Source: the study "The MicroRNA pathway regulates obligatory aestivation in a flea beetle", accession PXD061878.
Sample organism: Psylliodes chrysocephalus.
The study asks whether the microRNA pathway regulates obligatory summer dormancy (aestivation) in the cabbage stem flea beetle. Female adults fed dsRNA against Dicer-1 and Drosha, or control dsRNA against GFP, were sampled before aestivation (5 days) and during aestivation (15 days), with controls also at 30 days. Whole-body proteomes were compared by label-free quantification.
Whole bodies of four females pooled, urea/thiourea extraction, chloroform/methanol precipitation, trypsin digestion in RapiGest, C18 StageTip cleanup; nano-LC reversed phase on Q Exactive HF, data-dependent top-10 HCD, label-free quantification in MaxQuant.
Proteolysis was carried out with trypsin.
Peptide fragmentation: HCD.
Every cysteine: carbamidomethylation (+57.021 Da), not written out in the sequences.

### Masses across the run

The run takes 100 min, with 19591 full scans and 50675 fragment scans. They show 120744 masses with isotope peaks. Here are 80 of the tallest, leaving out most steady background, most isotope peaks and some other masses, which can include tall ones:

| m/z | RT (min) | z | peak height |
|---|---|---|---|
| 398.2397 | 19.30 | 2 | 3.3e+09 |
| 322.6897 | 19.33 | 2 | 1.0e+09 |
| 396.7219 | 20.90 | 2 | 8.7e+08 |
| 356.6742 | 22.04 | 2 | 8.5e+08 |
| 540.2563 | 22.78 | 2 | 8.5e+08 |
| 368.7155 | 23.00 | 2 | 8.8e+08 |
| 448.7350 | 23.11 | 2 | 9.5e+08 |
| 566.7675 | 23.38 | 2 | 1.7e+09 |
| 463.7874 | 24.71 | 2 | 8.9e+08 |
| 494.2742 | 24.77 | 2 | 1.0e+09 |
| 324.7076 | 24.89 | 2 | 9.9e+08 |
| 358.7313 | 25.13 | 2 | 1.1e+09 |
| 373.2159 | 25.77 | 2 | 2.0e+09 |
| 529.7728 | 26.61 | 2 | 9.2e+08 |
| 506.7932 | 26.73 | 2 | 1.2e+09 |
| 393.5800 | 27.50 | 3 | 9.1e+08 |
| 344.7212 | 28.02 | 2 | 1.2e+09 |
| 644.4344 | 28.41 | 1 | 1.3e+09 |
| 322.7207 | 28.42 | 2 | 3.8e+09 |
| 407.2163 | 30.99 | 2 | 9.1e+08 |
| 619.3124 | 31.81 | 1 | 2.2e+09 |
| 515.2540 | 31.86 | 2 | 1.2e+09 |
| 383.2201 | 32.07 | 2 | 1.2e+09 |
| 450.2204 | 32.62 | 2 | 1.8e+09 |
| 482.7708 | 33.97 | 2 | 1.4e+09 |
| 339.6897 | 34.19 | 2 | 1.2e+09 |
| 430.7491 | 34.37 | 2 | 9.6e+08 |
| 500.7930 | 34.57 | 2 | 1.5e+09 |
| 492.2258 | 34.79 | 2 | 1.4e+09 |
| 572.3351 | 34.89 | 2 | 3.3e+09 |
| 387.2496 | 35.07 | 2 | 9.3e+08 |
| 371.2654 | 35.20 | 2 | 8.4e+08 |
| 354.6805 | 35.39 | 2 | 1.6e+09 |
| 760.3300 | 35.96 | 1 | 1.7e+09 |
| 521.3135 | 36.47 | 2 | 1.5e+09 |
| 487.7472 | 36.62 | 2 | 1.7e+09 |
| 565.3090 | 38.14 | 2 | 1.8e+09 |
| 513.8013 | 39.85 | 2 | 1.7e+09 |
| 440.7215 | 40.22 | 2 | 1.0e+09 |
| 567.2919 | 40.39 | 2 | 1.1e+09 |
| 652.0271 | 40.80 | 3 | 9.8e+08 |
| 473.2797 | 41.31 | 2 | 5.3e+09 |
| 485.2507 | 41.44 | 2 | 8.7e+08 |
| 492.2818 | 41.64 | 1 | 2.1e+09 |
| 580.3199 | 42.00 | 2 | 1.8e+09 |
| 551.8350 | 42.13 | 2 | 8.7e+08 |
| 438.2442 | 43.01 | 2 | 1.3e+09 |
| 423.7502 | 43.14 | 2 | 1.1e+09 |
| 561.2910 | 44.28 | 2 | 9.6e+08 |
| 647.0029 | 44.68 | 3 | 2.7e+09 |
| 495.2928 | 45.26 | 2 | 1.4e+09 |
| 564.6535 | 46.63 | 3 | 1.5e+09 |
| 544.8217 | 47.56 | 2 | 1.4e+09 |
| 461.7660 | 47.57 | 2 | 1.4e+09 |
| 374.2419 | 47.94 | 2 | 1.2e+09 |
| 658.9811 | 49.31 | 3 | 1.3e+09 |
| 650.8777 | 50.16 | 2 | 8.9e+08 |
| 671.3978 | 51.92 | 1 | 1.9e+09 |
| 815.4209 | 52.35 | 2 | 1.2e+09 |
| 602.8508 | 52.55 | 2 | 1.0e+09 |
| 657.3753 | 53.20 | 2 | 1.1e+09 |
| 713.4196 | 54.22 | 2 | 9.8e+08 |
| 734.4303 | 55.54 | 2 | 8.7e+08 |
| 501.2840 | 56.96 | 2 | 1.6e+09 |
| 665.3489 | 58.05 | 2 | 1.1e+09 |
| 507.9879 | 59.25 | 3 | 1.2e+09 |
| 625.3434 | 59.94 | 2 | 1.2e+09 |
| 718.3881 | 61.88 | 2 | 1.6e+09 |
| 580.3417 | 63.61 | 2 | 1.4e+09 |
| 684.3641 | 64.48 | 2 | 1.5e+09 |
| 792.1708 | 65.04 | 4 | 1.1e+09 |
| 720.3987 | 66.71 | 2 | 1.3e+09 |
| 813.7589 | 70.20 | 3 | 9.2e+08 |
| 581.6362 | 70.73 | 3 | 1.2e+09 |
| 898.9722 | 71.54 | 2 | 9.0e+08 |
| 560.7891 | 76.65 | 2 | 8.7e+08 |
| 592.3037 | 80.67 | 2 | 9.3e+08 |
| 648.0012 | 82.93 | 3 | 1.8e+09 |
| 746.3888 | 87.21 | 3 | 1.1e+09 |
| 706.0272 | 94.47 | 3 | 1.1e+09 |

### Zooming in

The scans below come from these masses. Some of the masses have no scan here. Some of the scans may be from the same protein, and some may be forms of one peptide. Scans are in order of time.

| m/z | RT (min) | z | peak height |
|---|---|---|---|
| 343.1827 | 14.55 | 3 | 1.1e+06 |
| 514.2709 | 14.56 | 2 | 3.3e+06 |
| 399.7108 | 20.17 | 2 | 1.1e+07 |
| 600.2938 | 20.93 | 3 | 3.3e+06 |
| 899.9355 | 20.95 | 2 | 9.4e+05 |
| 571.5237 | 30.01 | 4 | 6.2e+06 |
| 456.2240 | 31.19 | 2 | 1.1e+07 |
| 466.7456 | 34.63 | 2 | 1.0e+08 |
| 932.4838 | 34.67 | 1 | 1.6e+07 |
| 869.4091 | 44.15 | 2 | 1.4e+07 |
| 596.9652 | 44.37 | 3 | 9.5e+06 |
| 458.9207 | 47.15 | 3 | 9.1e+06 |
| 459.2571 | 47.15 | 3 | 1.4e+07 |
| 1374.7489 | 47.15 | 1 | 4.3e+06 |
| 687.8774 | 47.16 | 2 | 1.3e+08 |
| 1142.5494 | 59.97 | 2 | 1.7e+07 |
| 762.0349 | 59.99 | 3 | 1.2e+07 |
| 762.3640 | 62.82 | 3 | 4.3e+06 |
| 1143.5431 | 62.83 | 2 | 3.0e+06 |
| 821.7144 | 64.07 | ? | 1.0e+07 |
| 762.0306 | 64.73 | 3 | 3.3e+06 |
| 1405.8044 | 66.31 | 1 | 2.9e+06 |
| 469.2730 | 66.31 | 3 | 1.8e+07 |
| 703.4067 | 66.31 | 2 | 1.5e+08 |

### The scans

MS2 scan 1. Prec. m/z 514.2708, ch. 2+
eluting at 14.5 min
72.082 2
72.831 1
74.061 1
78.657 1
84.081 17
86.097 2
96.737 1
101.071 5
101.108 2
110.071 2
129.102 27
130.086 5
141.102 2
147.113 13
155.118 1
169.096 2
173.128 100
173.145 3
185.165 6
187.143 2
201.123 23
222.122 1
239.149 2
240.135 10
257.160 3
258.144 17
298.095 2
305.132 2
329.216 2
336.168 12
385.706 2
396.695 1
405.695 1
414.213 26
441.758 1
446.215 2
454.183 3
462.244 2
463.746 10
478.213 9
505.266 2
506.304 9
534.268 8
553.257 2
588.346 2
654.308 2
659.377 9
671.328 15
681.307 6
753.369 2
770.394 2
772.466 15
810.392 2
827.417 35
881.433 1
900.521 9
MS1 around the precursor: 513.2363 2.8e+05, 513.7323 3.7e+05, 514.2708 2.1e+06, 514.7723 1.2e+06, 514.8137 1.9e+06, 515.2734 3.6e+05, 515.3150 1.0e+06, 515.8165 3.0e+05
Peaks accounted for:
  72.082 V immonium
  74.061 a1+
  84.081 K-NH3 immonium
  101.071 Q immonium
  101.108 K immonium
  110.071 H immonium
  129.102 y1-H2O+
  130.086 y1-NH3+
  147.113 y1+
  173.128 a2+
  201.123 b2+
  240.135 b3-H2O+
  257.160 y2-H2O+
  258.144 b3+
  298.095 HC internal
  336.168 y5++
  385.706 y6++
  405.695 y7-NH3++
  414.213 y7++
  454.183 GVHC internal
  463.746 y8++
  505.266 precursor-H2O++
  534.268 y4+
  654.308 b6+
  671.328 y5+
  753.369 b7+
  770.394 y6+
  810.392 y7-NH3+
  827.417 y7+
  881.433 b8+
What it could be:
#1 TVGVHCVQK, probability 99%
Source protein: Vitellogenin (PSYICH_LOCUS4159, A0A9P0GA57)

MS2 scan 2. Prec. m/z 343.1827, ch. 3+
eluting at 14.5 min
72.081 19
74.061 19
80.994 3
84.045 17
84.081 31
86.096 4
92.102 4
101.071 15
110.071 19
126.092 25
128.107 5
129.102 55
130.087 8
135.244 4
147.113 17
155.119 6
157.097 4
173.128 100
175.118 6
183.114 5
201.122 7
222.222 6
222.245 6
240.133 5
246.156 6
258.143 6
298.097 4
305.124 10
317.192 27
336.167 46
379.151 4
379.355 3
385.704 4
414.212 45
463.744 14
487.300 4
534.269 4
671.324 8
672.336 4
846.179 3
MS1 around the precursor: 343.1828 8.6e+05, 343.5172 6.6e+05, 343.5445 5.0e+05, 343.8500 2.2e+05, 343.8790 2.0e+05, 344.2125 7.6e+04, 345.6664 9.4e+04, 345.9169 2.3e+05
Same neutral mass as scan 1, at another charge and at about the same time. Shared peaks include scan 1's b3+, y1+, y4+, y5+, y5++, y6++, y7++ and y8++.
Peaks accounted for:
  72.081 V immonium
  74.061 y1++
  84.045 Q-NH3 immonium
  84.081 K-NH3 immonium
  101.071 Q immonium
  110.071 H immonium
  129.102 y1-H2O+
  130.087 y1-NH3+
  147.113 y1+
  157.097 VG internal
  173.128 a2+
  183.114 b2-H2O+
  201.122 b2+
  240.133 b3-H2O+
  258.143 b3+
  298.097 HC internal
  336.167 y5++
  385.704 y6++
  414.212 y7++
  463.744 y8++
  534.269 y4+
  671.324 y5+
What it could be:
#1 TVGVHCVQK, probability 99%
Source protein: Vitellogenin (PSYICH_LOCUS4159, A0A9P0GA57)

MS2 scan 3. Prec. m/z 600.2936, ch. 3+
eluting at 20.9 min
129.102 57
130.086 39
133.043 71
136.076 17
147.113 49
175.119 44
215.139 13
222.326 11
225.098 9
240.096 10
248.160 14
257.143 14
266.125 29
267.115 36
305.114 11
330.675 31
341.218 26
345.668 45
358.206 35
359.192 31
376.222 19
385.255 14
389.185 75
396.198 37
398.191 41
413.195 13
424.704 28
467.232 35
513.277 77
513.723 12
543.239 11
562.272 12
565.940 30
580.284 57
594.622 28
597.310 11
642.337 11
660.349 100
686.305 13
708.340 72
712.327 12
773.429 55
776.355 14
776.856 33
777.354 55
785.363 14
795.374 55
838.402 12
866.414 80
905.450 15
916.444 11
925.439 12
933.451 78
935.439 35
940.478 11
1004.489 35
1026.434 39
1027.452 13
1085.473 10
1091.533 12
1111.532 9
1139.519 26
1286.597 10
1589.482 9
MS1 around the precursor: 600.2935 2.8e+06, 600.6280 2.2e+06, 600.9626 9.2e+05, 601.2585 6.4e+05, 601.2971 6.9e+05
Peaks accounted for:
  129.102 y1-H2O+
  130.086 y1-NH3+
  133.043 C(cam) immonium
  147.113 y1+
  240.096 b2+
  248.160 y2+
  257.143 y4++
  266.125 HQ internal
  330.675 y5++
  345.668 b6-H2O++
  358.206 y3-H2O+
  359.192 y3-NH3+
  376.222 y3+
  389.185 b7-H2O++
  396.198 b3+
  398.191 b7++
  413.195 FHQ internal
  424.704 b8-H2O++
  467.232 y7++
  513.277 y4+
  513.723 b9++
  562.272 b5-H2O+
  580.284 b5+
  594.622 precursor-NH3+++
  642.337 y5-H2O+
  660.349 y5+
  708.340 b6+
  712.327 b12++
  773.429 y6+
  776.355 b13++
  777.354 b7-H2O+
  795.374 b7+
  866.414 b8+
  916.444 y7-NH3+
  933.451 y7+
  1004.489 y8+
  1026.434 b9+
  1091.533 y9+
  1111.532 a10+
  1139.519 b10+
  1286.597 b11+
What it could be:
#1 (pyro)-QQRPSQSACLFHQTK, probability 99%
Source protein: Vitellogenin (PSYICH_LOCUS4159, A0A9P0GA57)

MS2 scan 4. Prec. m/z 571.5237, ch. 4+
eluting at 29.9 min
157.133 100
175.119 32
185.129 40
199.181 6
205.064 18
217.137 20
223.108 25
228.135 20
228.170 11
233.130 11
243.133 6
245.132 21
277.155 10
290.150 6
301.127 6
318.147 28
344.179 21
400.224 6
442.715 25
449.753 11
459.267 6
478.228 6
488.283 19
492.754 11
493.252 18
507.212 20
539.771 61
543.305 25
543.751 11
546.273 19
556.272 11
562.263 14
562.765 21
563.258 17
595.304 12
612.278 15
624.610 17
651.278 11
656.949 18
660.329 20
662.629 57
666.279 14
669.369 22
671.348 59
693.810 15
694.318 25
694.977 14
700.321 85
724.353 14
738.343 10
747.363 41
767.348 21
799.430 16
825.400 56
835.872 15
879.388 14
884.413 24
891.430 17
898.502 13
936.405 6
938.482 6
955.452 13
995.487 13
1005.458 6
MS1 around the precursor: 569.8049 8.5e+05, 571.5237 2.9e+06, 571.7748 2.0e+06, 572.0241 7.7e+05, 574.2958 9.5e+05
Peaks accounted for:
  157.133 a2+
  175.119 y1+
  185.129 b2+
  228.135 LN internal
  301.127 YH internal
  442.715 y8++
  478.228 y9++
  488.283 y4+
  543.751 y10++
  612.278 y11++
  624.610 y16+++
  660.329 y6+
  662.629 y17+++
  693.810 y12++
  700.321 b12++
  747.363 y7+
  767.348 y13++
  835.872 y14++
  879.388 y15++
  884.413 y8+
  936.405 y16++
  955.452 y9+
What it could be:
#1 ALLNNSHFYHMAHSGDLAER, probability 99%
Source protein: Dihydrolipoyl dehydrogenase (PSYICH_LOCUS2886, A0A9P0G820)
Further peaks fit a co-eluting peptide: M(ox)GLTEYDAVK, charge 2, m/z 571.78; its peaks: b2+ 205.064, b3+ 318.147, y5+ 595.304, y6+ 724.353, y7+ 825.400, y8+ 938.482

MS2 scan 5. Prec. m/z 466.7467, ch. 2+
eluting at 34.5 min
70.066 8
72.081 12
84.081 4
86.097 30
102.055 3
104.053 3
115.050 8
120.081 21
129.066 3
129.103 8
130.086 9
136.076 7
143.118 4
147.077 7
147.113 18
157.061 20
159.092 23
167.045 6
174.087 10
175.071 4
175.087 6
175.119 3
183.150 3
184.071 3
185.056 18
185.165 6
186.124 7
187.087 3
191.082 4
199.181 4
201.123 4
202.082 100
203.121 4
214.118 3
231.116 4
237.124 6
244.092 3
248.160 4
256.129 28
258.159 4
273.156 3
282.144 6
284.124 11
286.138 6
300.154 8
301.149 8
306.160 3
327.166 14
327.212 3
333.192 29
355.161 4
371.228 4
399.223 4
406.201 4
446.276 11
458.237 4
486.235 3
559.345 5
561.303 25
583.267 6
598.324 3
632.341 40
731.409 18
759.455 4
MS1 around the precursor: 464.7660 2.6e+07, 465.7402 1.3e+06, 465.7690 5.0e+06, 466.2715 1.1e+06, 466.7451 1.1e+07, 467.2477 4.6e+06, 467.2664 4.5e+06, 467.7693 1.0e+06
Peaks accounted for:
  72.081 V immonium
  84.081 K-NH3 immonium
  86.097 L/I immonium
  129.103 y1-H2O+
  130.086 y1-NH3+
  147.113 y1+
  159.092 W immonium
  174.087 a2+
  184.071 b2-H2O+
  185.056 b2-NH3+
  186.124 NV-CO internal
  202.082 b2+
  214.118 NV internal
  273.156 a3+
  284.124 b3-NH3+
  286.138 VAD internal
  300.154 ADL internal
  301.149 b3+
  333.192 y2+
  355.161 b4-NH3+
  399.223 VADL internal
  446.276 y3+
  458.237 precursor-NH3++
  486.235 ADLW internal
  561.303 y4+
  583.267 b6-NH3+
  632.341 y5+
  731.409 y6+
What it could be:
#1 SNVADLWK, probability 99%
Source protein: Vitellogenin (PSYICH_LOCUS4159, A0A9P0GA57)

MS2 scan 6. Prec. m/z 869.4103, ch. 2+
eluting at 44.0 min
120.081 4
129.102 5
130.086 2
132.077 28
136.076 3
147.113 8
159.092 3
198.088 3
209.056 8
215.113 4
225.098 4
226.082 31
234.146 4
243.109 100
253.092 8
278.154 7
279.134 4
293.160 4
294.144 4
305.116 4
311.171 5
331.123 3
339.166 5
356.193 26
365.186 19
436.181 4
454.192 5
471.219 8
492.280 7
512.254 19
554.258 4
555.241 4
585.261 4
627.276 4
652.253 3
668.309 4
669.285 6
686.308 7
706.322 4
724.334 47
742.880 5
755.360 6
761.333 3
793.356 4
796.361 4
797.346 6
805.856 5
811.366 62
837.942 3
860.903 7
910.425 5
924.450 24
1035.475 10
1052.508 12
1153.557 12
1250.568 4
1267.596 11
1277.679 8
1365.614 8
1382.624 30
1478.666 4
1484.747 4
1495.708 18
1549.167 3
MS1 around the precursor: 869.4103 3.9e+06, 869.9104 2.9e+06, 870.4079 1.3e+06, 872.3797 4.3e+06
Peaks accounted for:
  120.081 F immonium
  129.102 y1-H2O+
  130.086 y1-NH3+
  147.113 y1+
  215.113 a2+
  225.098 b2-H2O+
  226.082 b2-NH3+
  243.109 b2+
  278.154 y2+
  331.123 DNT internal
  339.166 b3-NH3+
  356.193 b3+
  365.186 y3+
  454.192 b4-NH3+
  471.219 b4+
  512.254 y4+
  585.261 b5+
  627.276 y5+
  669.285 b6-NH3+
  686.308 b6+
  706.322 y6-H2O+
  724.334 y6+
  793.356 y7-H2O+
  796.361 b7-H2O+
  797.346 b7-NH3+
  811.366 y7+
  860.903 precursor-NH3++
  910.425 b8-NH3+
  924.450 y8+
  1035.475 y9-NH3+
  1052.508 y9+
  1153.557 y10+
  1250.568 y11-NH3+
  1267.596 y11+
  1382.624 y12+
  1495.708 y13+
What it could be:
#1 NQIDNTQISPDFSMK, probability 99%
Source protein: Vitellogenin (PSYICH_LOCUS4159, A0A9P0GA57)

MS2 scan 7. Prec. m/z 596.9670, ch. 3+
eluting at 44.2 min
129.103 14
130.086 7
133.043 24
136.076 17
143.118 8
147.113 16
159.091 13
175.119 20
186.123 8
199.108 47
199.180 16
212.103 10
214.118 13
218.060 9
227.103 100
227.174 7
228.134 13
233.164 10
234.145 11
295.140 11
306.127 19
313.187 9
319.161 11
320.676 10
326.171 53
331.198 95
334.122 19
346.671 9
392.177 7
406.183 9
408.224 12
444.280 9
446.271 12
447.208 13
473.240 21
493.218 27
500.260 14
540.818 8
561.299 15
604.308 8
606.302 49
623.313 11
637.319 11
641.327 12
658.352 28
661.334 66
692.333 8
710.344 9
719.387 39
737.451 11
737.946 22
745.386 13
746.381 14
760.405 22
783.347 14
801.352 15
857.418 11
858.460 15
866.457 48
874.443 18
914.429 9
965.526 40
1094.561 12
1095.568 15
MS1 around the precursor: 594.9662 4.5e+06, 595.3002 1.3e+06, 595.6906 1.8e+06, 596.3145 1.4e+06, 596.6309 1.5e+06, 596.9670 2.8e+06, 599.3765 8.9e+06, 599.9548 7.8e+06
Peaks accounted for:
  129.103 y1-H2O+
  130.086 y1-NH3+
  133.043 C(cam) immonium
  147.113 y1+
  212.103 b2+
  228.134 LGG internal
  234.145 y2+
  295.140 b3-H2O+
  313.187 y3-H2O+
  331.198 y3+
  408.224 b4-H2O+
  444.280 y4+
  604.308 y5+
  623.313 b7-H2O+
  641.327 b7+
  661.334 y6+
  760.405 y7+
  783.347 b8-H2O+
  801.352 b8+
  857.418 y8-NH3+
  874.443 y8+
  914.429 b9+
What it could be:
#1 NPTLGGTCLNVGCIPSK selected as M+1, probability 99%
Source protein: Dihydrolipoyl dehydrogenase (PSYICH_LOCUS2886, A0A9P0G820)

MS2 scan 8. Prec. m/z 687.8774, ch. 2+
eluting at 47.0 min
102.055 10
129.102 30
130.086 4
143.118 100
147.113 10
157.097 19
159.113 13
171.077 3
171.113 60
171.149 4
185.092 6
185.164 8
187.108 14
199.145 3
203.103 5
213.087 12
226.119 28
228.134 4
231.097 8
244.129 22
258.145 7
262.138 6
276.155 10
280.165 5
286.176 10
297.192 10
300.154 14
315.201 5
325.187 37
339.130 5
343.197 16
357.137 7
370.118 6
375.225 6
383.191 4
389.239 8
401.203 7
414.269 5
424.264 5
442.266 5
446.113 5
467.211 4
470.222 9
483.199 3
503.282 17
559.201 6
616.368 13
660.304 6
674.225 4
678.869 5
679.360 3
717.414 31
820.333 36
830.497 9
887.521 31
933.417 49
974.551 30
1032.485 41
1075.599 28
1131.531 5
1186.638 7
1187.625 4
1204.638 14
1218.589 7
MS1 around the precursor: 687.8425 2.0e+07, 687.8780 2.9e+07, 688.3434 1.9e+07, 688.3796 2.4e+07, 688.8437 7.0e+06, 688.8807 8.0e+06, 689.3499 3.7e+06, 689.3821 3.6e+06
Peaks accounted for:
  102.055 E immonium
  129.102 y1-H2O+
  130.086 y1-NH3+
  143.118 a2+
  147.113 y1+
  171.113 b2+
  203.103 ET-CO internal
  213.087 ET-H2O internal
  228.134 LN internal
  231.097 ET internal
  258.145 y2-H2O+
  276.155 y2+
  300.154 b3+
  383.191 b4-H2O+
  389.239 y3+
  401.203 b4+
  442.266 LTLN internal
  470.222 b5-H2O+
  503.282 y4+
  616.368 y5+
  678.869 precursor-H2O++
  679.360 precursor-NH3++
  717.414 y6+
  830.497 y7+
  887.521 y8+
  974.551 y9+
  1075.599 y10+
  1186.638 y11-H2O+
  1187.625 y11-NH3+
  1204.638 y11+
What it could be:
#1 GIETSGLTLNLEK, probability 99%
Source protein: Dihydrolipoyl dehydrogenase (PSYICH_LOCUS2886, A0A9P0G820)

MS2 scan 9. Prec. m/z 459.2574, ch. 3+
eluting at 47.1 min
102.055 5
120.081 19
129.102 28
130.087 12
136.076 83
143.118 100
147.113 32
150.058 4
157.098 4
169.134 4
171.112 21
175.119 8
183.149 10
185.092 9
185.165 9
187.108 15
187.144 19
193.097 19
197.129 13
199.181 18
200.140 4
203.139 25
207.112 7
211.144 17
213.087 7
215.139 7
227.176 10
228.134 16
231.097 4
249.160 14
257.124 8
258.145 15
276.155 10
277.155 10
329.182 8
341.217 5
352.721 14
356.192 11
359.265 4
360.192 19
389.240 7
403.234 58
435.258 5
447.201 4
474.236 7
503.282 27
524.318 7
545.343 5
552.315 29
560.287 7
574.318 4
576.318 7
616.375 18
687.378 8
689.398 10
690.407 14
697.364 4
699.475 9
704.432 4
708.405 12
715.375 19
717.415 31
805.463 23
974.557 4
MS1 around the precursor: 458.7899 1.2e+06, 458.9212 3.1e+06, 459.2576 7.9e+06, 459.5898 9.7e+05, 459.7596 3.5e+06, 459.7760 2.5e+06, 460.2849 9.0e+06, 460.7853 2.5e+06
Peaks accounted for:
  102.055 E immonium
  129.102 y1-H2O+
  130.087 y1-NH3+
  143.118 a2+
  147.113 y1+
  171.112 b2+
  258.145 y2-H2O+
  276.155 y2+
  329.182 TLN internal
  341.217 LNL internal
  389.240 y3+
  435.258 y8-H2O++
  503.282 y4+
  717.415 y6+
  974.557 y9+
What it could be:
#1 GIETSGLTLNLEK selected as M+1, probability 99%
Source protein: Dihydrolipoyl dehydrogenase (PSYICH_LOCUS2886, A0A9P0G820)

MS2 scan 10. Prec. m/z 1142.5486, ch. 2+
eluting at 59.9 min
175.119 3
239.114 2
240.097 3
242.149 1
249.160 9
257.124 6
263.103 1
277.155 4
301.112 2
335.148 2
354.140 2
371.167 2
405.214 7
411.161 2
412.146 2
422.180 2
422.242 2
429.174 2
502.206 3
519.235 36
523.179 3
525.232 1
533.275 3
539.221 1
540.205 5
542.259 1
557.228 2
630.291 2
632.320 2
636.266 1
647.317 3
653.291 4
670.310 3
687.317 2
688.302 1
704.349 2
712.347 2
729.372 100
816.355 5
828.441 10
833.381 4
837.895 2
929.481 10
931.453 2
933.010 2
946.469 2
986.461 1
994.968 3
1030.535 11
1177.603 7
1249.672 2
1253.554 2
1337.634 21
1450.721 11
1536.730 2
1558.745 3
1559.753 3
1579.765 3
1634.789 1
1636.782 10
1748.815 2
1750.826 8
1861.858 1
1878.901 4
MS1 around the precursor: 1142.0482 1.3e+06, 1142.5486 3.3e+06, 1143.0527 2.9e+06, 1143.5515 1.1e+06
Peaks accounted for:
  175.119 y1+
  242.149 IQ internal
  249.160 a2+
  257.124 QQ internal
  277.155 b2+
  301.112 NGE internal
  335.148 y2+
  371.167 QQN internal
  405.214 b3+
  422.180 y3+
  429.174 QNGE internal
  502.206 y4-NH3+
  519.235 y4+
  533.275 b4+
  630.291 b5-NH3+
  632.320 y5+
  647.317 b5+
  687.317 b6-NH3+
  712.347 y6-NH3+
  729.372 y6+
  816.355 b7-NH3+
  828.441 y7+
  833.381 b7+
  929.481 y8+
  946.469 b8+
  994.968 y17-H2O++
  1030.535 y9+
  1177.603 y10+
  1253.554 b10+
  1337.634 y11+
  1450.721 y12+
  1536.730 b13-H2O+
  1579.765 y13+
  1636.782 y14+
  1750.826 y15+
  1861.858 y16-NH3+
  1878.901 y16+
What it could be:
#1 YIQQNGEICFTTVPLPSCR selected as M+1, probability 99%
Source protein: Vitellogenin (PSYICH_LOCUS4159, A0A9P0GA57)

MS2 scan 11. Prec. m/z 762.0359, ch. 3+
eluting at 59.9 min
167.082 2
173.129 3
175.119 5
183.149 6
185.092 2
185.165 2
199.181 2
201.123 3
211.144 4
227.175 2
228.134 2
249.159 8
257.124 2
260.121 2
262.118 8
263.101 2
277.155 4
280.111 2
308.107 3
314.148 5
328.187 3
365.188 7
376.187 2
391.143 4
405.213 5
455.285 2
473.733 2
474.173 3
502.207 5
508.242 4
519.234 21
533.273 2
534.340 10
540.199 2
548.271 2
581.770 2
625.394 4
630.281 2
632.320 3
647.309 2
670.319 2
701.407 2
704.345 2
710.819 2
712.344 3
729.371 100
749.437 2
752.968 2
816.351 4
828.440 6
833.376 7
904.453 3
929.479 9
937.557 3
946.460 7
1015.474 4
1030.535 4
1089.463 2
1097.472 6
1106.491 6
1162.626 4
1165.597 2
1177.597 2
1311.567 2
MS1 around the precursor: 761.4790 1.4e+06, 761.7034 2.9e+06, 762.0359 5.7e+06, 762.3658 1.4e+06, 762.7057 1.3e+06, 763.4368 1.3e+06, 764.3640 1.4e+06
Peaks accounted for:
  167.082 PS-H2O internal
  173.129 TV-CO internal
  175.119 y1+
  183.149 PL-CO internal
  185.092 PS internal
  201.123 TV internal
  211.144 PL internal
  249.159 a2+
  257.124 QQ internal
  260.121 y4++
  277.155 b2+
  280.111 CF-CO internal
  308.107 CF internal
  365.188 y6++
  405.213 b3+
  502.207 y4-NH3+
  519.234 y4+
  533.273 b4+
  630.281 b5-NH3+
  632.320 y5+
  647.309 b5+
  704.345 b6+
  712.344 y6-NH3+
  729.371 y6+
  816.351 b7-NH3+
  828.440 y7+
  833.376 b7+
  929.479 y8+
  946.460 b8+
  1030.535 y9+
  1089.463 b9-NH3+
  1106.491 b9+
  1177.597 y10+
What it could be:
#1 YIQQNGEICFTTVPLPSCR selected as M+1, probability 99%
Source protein: Vitellogenin (PSYICH_LOCUS4159, A0A9P0GA57)

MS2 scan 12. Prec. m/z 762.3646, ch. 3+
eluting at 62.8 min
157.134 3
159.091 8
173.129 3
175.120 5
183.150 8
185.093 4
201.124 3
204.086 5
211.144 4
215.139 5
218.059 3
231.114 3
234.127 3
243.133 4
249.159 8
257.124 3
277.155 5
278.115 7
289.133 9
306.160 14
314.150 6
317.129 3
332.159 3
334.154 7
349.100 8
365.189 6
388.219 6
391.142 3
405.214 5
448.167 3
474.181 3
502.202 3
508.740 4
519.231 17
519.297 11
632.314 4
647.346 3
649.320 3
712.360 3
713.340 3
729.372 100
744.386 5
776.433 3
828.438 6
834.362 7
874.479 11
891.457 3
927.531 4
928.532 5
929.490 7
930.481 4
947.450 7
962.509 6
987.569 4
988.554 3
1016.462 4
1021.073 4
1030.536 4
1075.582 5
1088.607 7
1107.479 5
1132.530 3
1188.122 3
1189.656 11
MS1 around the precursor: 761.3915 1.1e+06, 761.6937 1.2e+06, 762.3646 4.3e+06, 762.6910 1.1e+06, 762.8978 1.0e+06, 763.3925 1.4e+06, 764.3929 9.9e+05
Peaks accounted for:
  173.129 TV-CO internal
  175.120 y1+
  183.150 PL-CO internal
  185.093 PS internal
  201.124 TV internal
  211.144 PL internal
  215.139 EI-CO internal
  243.133 EI internal
  249.159 a2+
  257.124 QQ internal
  277.155 b2+
  365.189 y6++
  405.214 b3+
  519.231 y4+
  632.314 y5+
  729.372 y6+
  828.438 y7+
  834.362 b7+
  929.490 y8+
  947.450 b8+
  1030.536 y9+
  1107.479 b9+
What it could be:
#1 YIQQN(deam)GEICFTTVPLPSCR selected as M+1, probability 85%
#2 other, probability 15%
Source protein: Vitellogenin (PSYICH_LOCUS4159, A0A9P0GA57)

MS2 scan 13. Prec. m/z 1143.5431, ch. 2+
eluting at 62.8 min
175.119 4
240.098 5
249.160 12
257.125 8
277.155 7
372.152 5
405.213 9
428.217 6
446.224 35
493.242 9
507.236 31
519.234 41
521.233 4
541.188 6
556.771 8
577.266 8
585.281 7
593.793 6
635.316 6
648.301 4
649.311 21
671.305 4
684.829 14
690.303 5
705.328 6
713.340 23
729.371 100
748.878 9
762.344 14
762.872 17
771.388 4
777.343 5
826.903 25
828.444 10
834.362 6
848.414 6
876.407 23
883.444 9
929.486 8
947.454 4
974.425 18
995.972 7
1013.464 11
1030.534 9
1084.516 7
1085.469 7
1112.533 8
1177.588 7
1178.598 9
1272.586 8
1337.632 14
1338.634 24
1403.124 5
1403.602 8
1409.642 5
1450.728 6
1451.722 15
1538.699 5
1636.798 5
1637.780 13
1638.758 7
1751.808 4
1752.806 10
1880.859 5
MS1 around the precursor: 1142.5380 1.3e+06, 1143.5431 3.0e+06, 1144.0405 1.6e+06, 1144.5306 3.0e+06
Peaks accounted for:
  175.119 y1+
  249.160 a2+
  277.155 b2+
  372.152 QQN(deam) internal
  405.213 b3+
  519.234 y4+
  648.301 b5+
  705.328 b6+
  729.371 y6+
  828.444 y7+
  834.362 b7+
  876.407 y15++
  929.486 y8+
  947.454 b8+
  1030.534 y9+
  1337.632 y11+
  1338.634 y11+ 13C
  1450.728 y12+
  1451.722 y12+ 13C
  1538.699 b13-NH3+
  1636.798 y14+
  1751.808 y15+
  1752.806 y15+ 13C
What it could be:
#1 YIQQN(deam)GEICFTTVPLPSCR selected as M+2, probability 90%
Source protein: Vitellogenin (PSYICH_LOCUS4159, A0A9P0GA57)

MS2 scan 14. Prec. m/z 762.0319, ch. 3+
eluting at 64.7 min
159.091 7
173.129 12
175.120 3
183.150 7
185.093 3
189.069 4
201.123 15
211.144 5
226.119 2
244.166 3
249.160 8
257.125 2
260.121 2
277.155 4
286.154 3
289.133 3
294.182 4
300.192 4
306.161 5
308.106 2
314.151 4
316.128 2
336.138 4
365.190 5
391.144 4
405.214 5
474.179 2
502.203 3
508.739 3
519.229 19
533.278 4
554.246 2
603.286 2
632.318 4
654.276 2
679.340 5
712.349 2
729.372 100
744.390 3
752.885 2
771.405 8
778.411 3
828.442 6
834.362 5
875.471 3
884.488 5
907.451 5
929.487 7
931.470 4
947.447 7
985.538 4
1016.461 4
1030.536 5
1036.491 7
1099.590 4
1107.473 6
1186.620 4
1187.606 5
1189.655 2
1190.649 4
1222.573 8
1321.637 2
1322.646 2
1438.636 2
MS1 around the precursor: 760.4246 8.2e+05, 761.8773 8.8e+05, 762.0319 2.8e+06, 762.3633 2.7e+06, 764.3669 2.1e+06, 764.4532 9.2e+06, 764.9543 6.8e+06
Peaks accounted for:
  173.129 TV-CO internal
  175.120 y1+
  183.150 PL-CO internal
  185.093 PS internal
  201.123 TV internal
  211.144 PL internal
  249.160 a2+
  257.125 QQ internal
  260.121 y4++
  277.155 b2+
  308.106 CF internal
  365.190 y6++
  405.214 b3+
  502.203 y4-NH3+
  519.229 y4+
  632.318 y5+
  712.349 y6-NH3+
  729.372 y6+
  828.442 y7+
  834.362 b7+
  929.487 y8+
  947.447 b8+
  1030.536 y9+
  1107.473 b9+
  1438.636 b12-H2O+
What it could be:
#1 YIQQN(deam)GEICFTTVPLPSCR, probability 95%
Source protein: Vitellogenin (PSYICH_LOCUS4159, A0A9P0GA57)

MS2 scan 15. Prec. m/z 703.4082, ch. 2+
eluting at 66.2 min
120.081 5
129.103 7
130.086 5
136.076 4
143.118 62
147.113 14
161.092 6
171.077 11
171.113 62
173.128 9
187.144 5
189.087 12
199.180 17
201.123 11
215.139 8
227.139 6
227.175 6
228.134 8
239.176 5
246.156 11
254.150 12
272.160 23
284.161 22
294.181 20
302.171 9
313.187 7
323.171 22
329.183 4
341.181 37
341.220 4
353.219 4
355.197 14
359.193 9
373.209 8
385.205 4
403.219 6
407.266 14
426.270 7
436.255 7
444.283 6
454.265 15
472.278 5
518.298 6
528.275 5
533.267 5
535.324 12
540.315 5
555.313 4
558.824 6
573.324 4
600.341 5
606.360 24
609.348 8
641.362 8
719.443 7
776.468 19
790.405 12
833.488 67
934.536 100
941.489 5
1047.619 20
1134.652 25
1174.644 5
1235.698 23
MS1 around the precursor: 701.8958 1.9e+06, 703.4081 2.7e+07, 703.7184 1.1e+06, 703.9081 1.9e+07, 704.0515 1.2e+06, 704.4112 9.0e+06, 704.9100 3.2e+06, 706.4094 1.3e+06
Peaks accounted for:
  120.081 F immonium
  129.103 y1-H2O+
  130.086 y1-NH3+
  143.118 a2+
  147.113 y1+
  161.092 TS-CO internal
  171.077 TS-H2O internal
  171.113 b2+
  173.128 VT-CO internal
  187.144 LT-CO internal
  189.087 TS internal
  201.123 VT internal
  215.139 LT internal
  228.134 GGI internal
  254.150 b3-H2O+
  272.160 b3+
  284.161 TSL-H2O internal
  294.181 y2+
  302.171 TSL internal
  313.187 IAQ internal
  329.183 LTGG internal
  341.181 b4-H2O+
  359.193 b4+
  403.219 TSLT internal
  407.266 y3+
  426.270 IAQL internal
  444.283 a5+
  454.265 b5-H2O+
  472.278 b5+
  518.298 y4-NH3+
  535.324 y4+
  555.313 b6-H2O+
  558.824 y11-H2O++
  573.324 b6+
  606.360 y5+
  609.348 y12-H2O++
  719.443 y6+
  776.468 y7+
  833.488 y8+
  934.536 y9+
  1047.619 y10+
  1134.652 y11+
  1235.698 y12+
What it could be:
#1 AVTSLTGGIAQLFK, probability 99%
Source protein: Dihydrolipoyl dehydrogenase (PSYICH_LOCUS2886, A0A9P0G820)

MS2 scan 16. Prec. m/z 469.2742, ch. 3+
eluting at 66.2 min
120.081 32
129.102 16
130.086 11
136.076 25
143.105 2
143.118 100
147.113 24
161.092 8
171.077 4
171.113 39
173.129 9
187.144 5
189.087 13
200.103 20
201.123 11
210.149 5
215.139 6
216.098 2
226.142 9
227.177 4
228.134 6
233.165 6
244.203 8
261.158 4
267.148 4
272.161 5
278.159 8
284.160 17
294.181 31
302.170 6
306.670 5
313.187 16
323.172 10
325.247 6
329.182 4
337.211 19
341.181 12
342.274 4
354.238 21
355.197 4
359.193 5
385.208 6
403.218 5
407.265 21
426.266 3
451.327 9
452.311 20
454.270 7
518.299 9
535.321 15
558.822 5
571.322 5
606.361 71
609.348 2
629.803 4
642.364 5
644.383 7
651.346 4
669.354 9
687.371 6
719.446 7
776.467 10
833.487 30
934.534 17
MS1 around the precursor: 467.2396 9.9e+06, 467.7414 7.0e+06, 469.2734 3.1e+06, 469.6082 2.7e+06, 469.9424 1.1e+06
Same neutral mass as scan 15, in a different charge state and at about the same time. Recurring here: scan 15's y2+, y3+, y4+, y5+, y6+, y7+, y8+ and y9+.
Peaks accounted for:
  120.081 F immonium
  129.102 y1-H2O+
  130.086 y1-NH3+
  143.118 a2+
  147.113 y1+
  161.092 TS-CO internal
  171.077 TS-H2O internal
  171.113 b2+
  173.129 VT-CO internal
  187.144 LT-CO internal
  189.087 TS internal
  200.103 AQ internal
  201.123 VT internal
  215.139 LT internal
  216.098 TGG internal
  228.134 GGI internal
  233.165 LF-CO internal
  261.158 LF internal
  272.161 b3+
  284.160 TSL-H2O internal
  294.181 y2+
  302.170 TSL internal
  313.187 IAQ internal
  329.182 LTGG internal
  341.181 b4-H2O+
  359.193 b4+
  403.218 TSLT internal
  407.265 y3+
  454.270 b5-H2O+
  518.299 y4-NH3+
  535.321 y4+
  558.822 y11-H2O++
  606.361 y5+
  609.348 y12-H2O++
  669.354 b8-H2O+
  687.371 b8+
  719.446 y6+
  776.467 y7+
  833.487 y8+
  934.534 y9+
What it could be:
#1 AVTSLTGGIAQLFK, probability 99%
Source protein: Dihydrolipoyl dehydrogenase (PSYICH_LOCUS2886, A0A9P0G820)

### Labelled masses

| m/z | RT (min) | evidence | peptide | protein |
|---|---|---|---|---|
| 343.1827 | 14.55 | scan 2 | TVGVHCVQK | Vitellogenin (A0A9P0GA57) |
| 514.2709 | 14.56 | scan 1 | TVGVHCVQK | Vitellogenin (A0A9P0GA57) |
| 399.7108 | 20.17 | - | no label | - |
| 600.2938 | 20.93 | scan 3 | (pyro)-QQRPSQSACLFHQTK | Vitellogenin (A0A9P0GA57) |
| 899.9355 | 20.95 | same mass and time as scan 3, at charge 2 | (pyro)-QQRPSQSACLFHQTK | Vitellogenin (A0A9P0GA57) |
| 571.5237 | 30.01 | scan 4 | ALLNNSHFYHMAHSGDLAER | Dihydrolipoyl dehydrogenase (A0A9P0G820) |
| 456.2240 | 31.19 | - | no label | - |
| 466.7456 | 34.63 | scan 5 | SNVADLWK | Vitellogenin (A0A9P0GA57) |
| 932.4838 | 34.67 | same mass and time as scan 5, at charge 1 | SNVADLWK | Vitellogenin (A0A9P0GA57) |
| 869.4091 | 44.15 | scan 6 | NQIDNTQISPDFSMK | Vitellogenin (A0A9P0GA57) |
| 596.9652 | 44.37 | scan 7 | NPTLGGTCLNVGCIPSK selected as M+1 | Dihydrolipoyl dehydrogenase (A0A9P0G820) |
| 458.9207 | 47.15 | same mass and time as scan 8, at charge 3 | GIETSGLTLNLEK | Dihydrolipoyl dehydrogenase (A0A9P0G820) |
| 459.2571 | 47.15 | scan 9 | GIETSGLTLNLEK selected as M+1 | Dihydrolipoyl dehydrogenase (A0A9P0G820) |
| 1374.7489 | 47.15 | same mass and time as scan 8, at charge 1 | GIETSGLTLNLEK | Dihydrolipoyl dehydrogenase (A0A9P0G820) |
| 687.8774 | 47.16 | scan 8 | GIETSGLTLNLEK | Dihydrolipoyl dehydrogenase (A0A9P0G820) |
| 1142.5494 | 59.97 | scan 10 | YIQQNGEICFTTVPLPSCR selected as M+1 | Vitellogenin (A0A9P0GA57) |
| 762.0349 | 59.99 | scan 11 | YIQQNGEICFTTVPLPSCR selected as M+1 | Vitellogenin (A0A9P0GA57) |
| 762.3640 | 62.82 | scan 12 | YIQQN(deam)GEICFTTVPLPSCR selected as M+1 | Vitellogenin (A0A9P0GA57) |
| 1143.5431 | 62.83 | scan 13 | YIQQN(deam)GEICFTTVPLPSCR selected as M+2 | Vitellogenin (A0A9P0GA57) |
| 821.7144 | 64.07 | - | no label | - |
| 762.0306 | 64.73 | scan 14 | YIQQN(deam)GEICFTTVPLPSCR | Vitellogenin (A0A9P0GA57) |
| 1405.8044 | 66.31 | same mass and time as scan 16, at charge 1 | AVTSLTGGIAQLFK | Dihydrolipoyl dehydrogenase (A0A9P0G820) |
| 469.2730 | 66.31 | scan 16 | AVTSLTGGIAQLFK | Dihydrolipoyl dehydrogenase (A0A9P0G820) |
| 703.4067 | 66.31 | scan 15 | AVTSLTGGIAQLFK | Dihydrolipoyl dehydrogenase (A0A9P0G820) |

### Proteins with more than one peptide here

- Scans 1, 2, 3, 5, 6, 10, 11, 12, 13 and 14: 5 peptides of Vitellogenin (PSYICH_LOCUS4159, A0A9P0GA57). These scans cover residues 1710-1743 and 1755-1786 of its 1802 residues.
- Scans 4, 7, 8, 9, 15 and 16: 4 peptides of Dihydrolipoyl dehydrogenase (PSYICH_LOCUS2886, A0A9P0G820). These scans cover residues 70-119 and 127-140 of its 506 residues.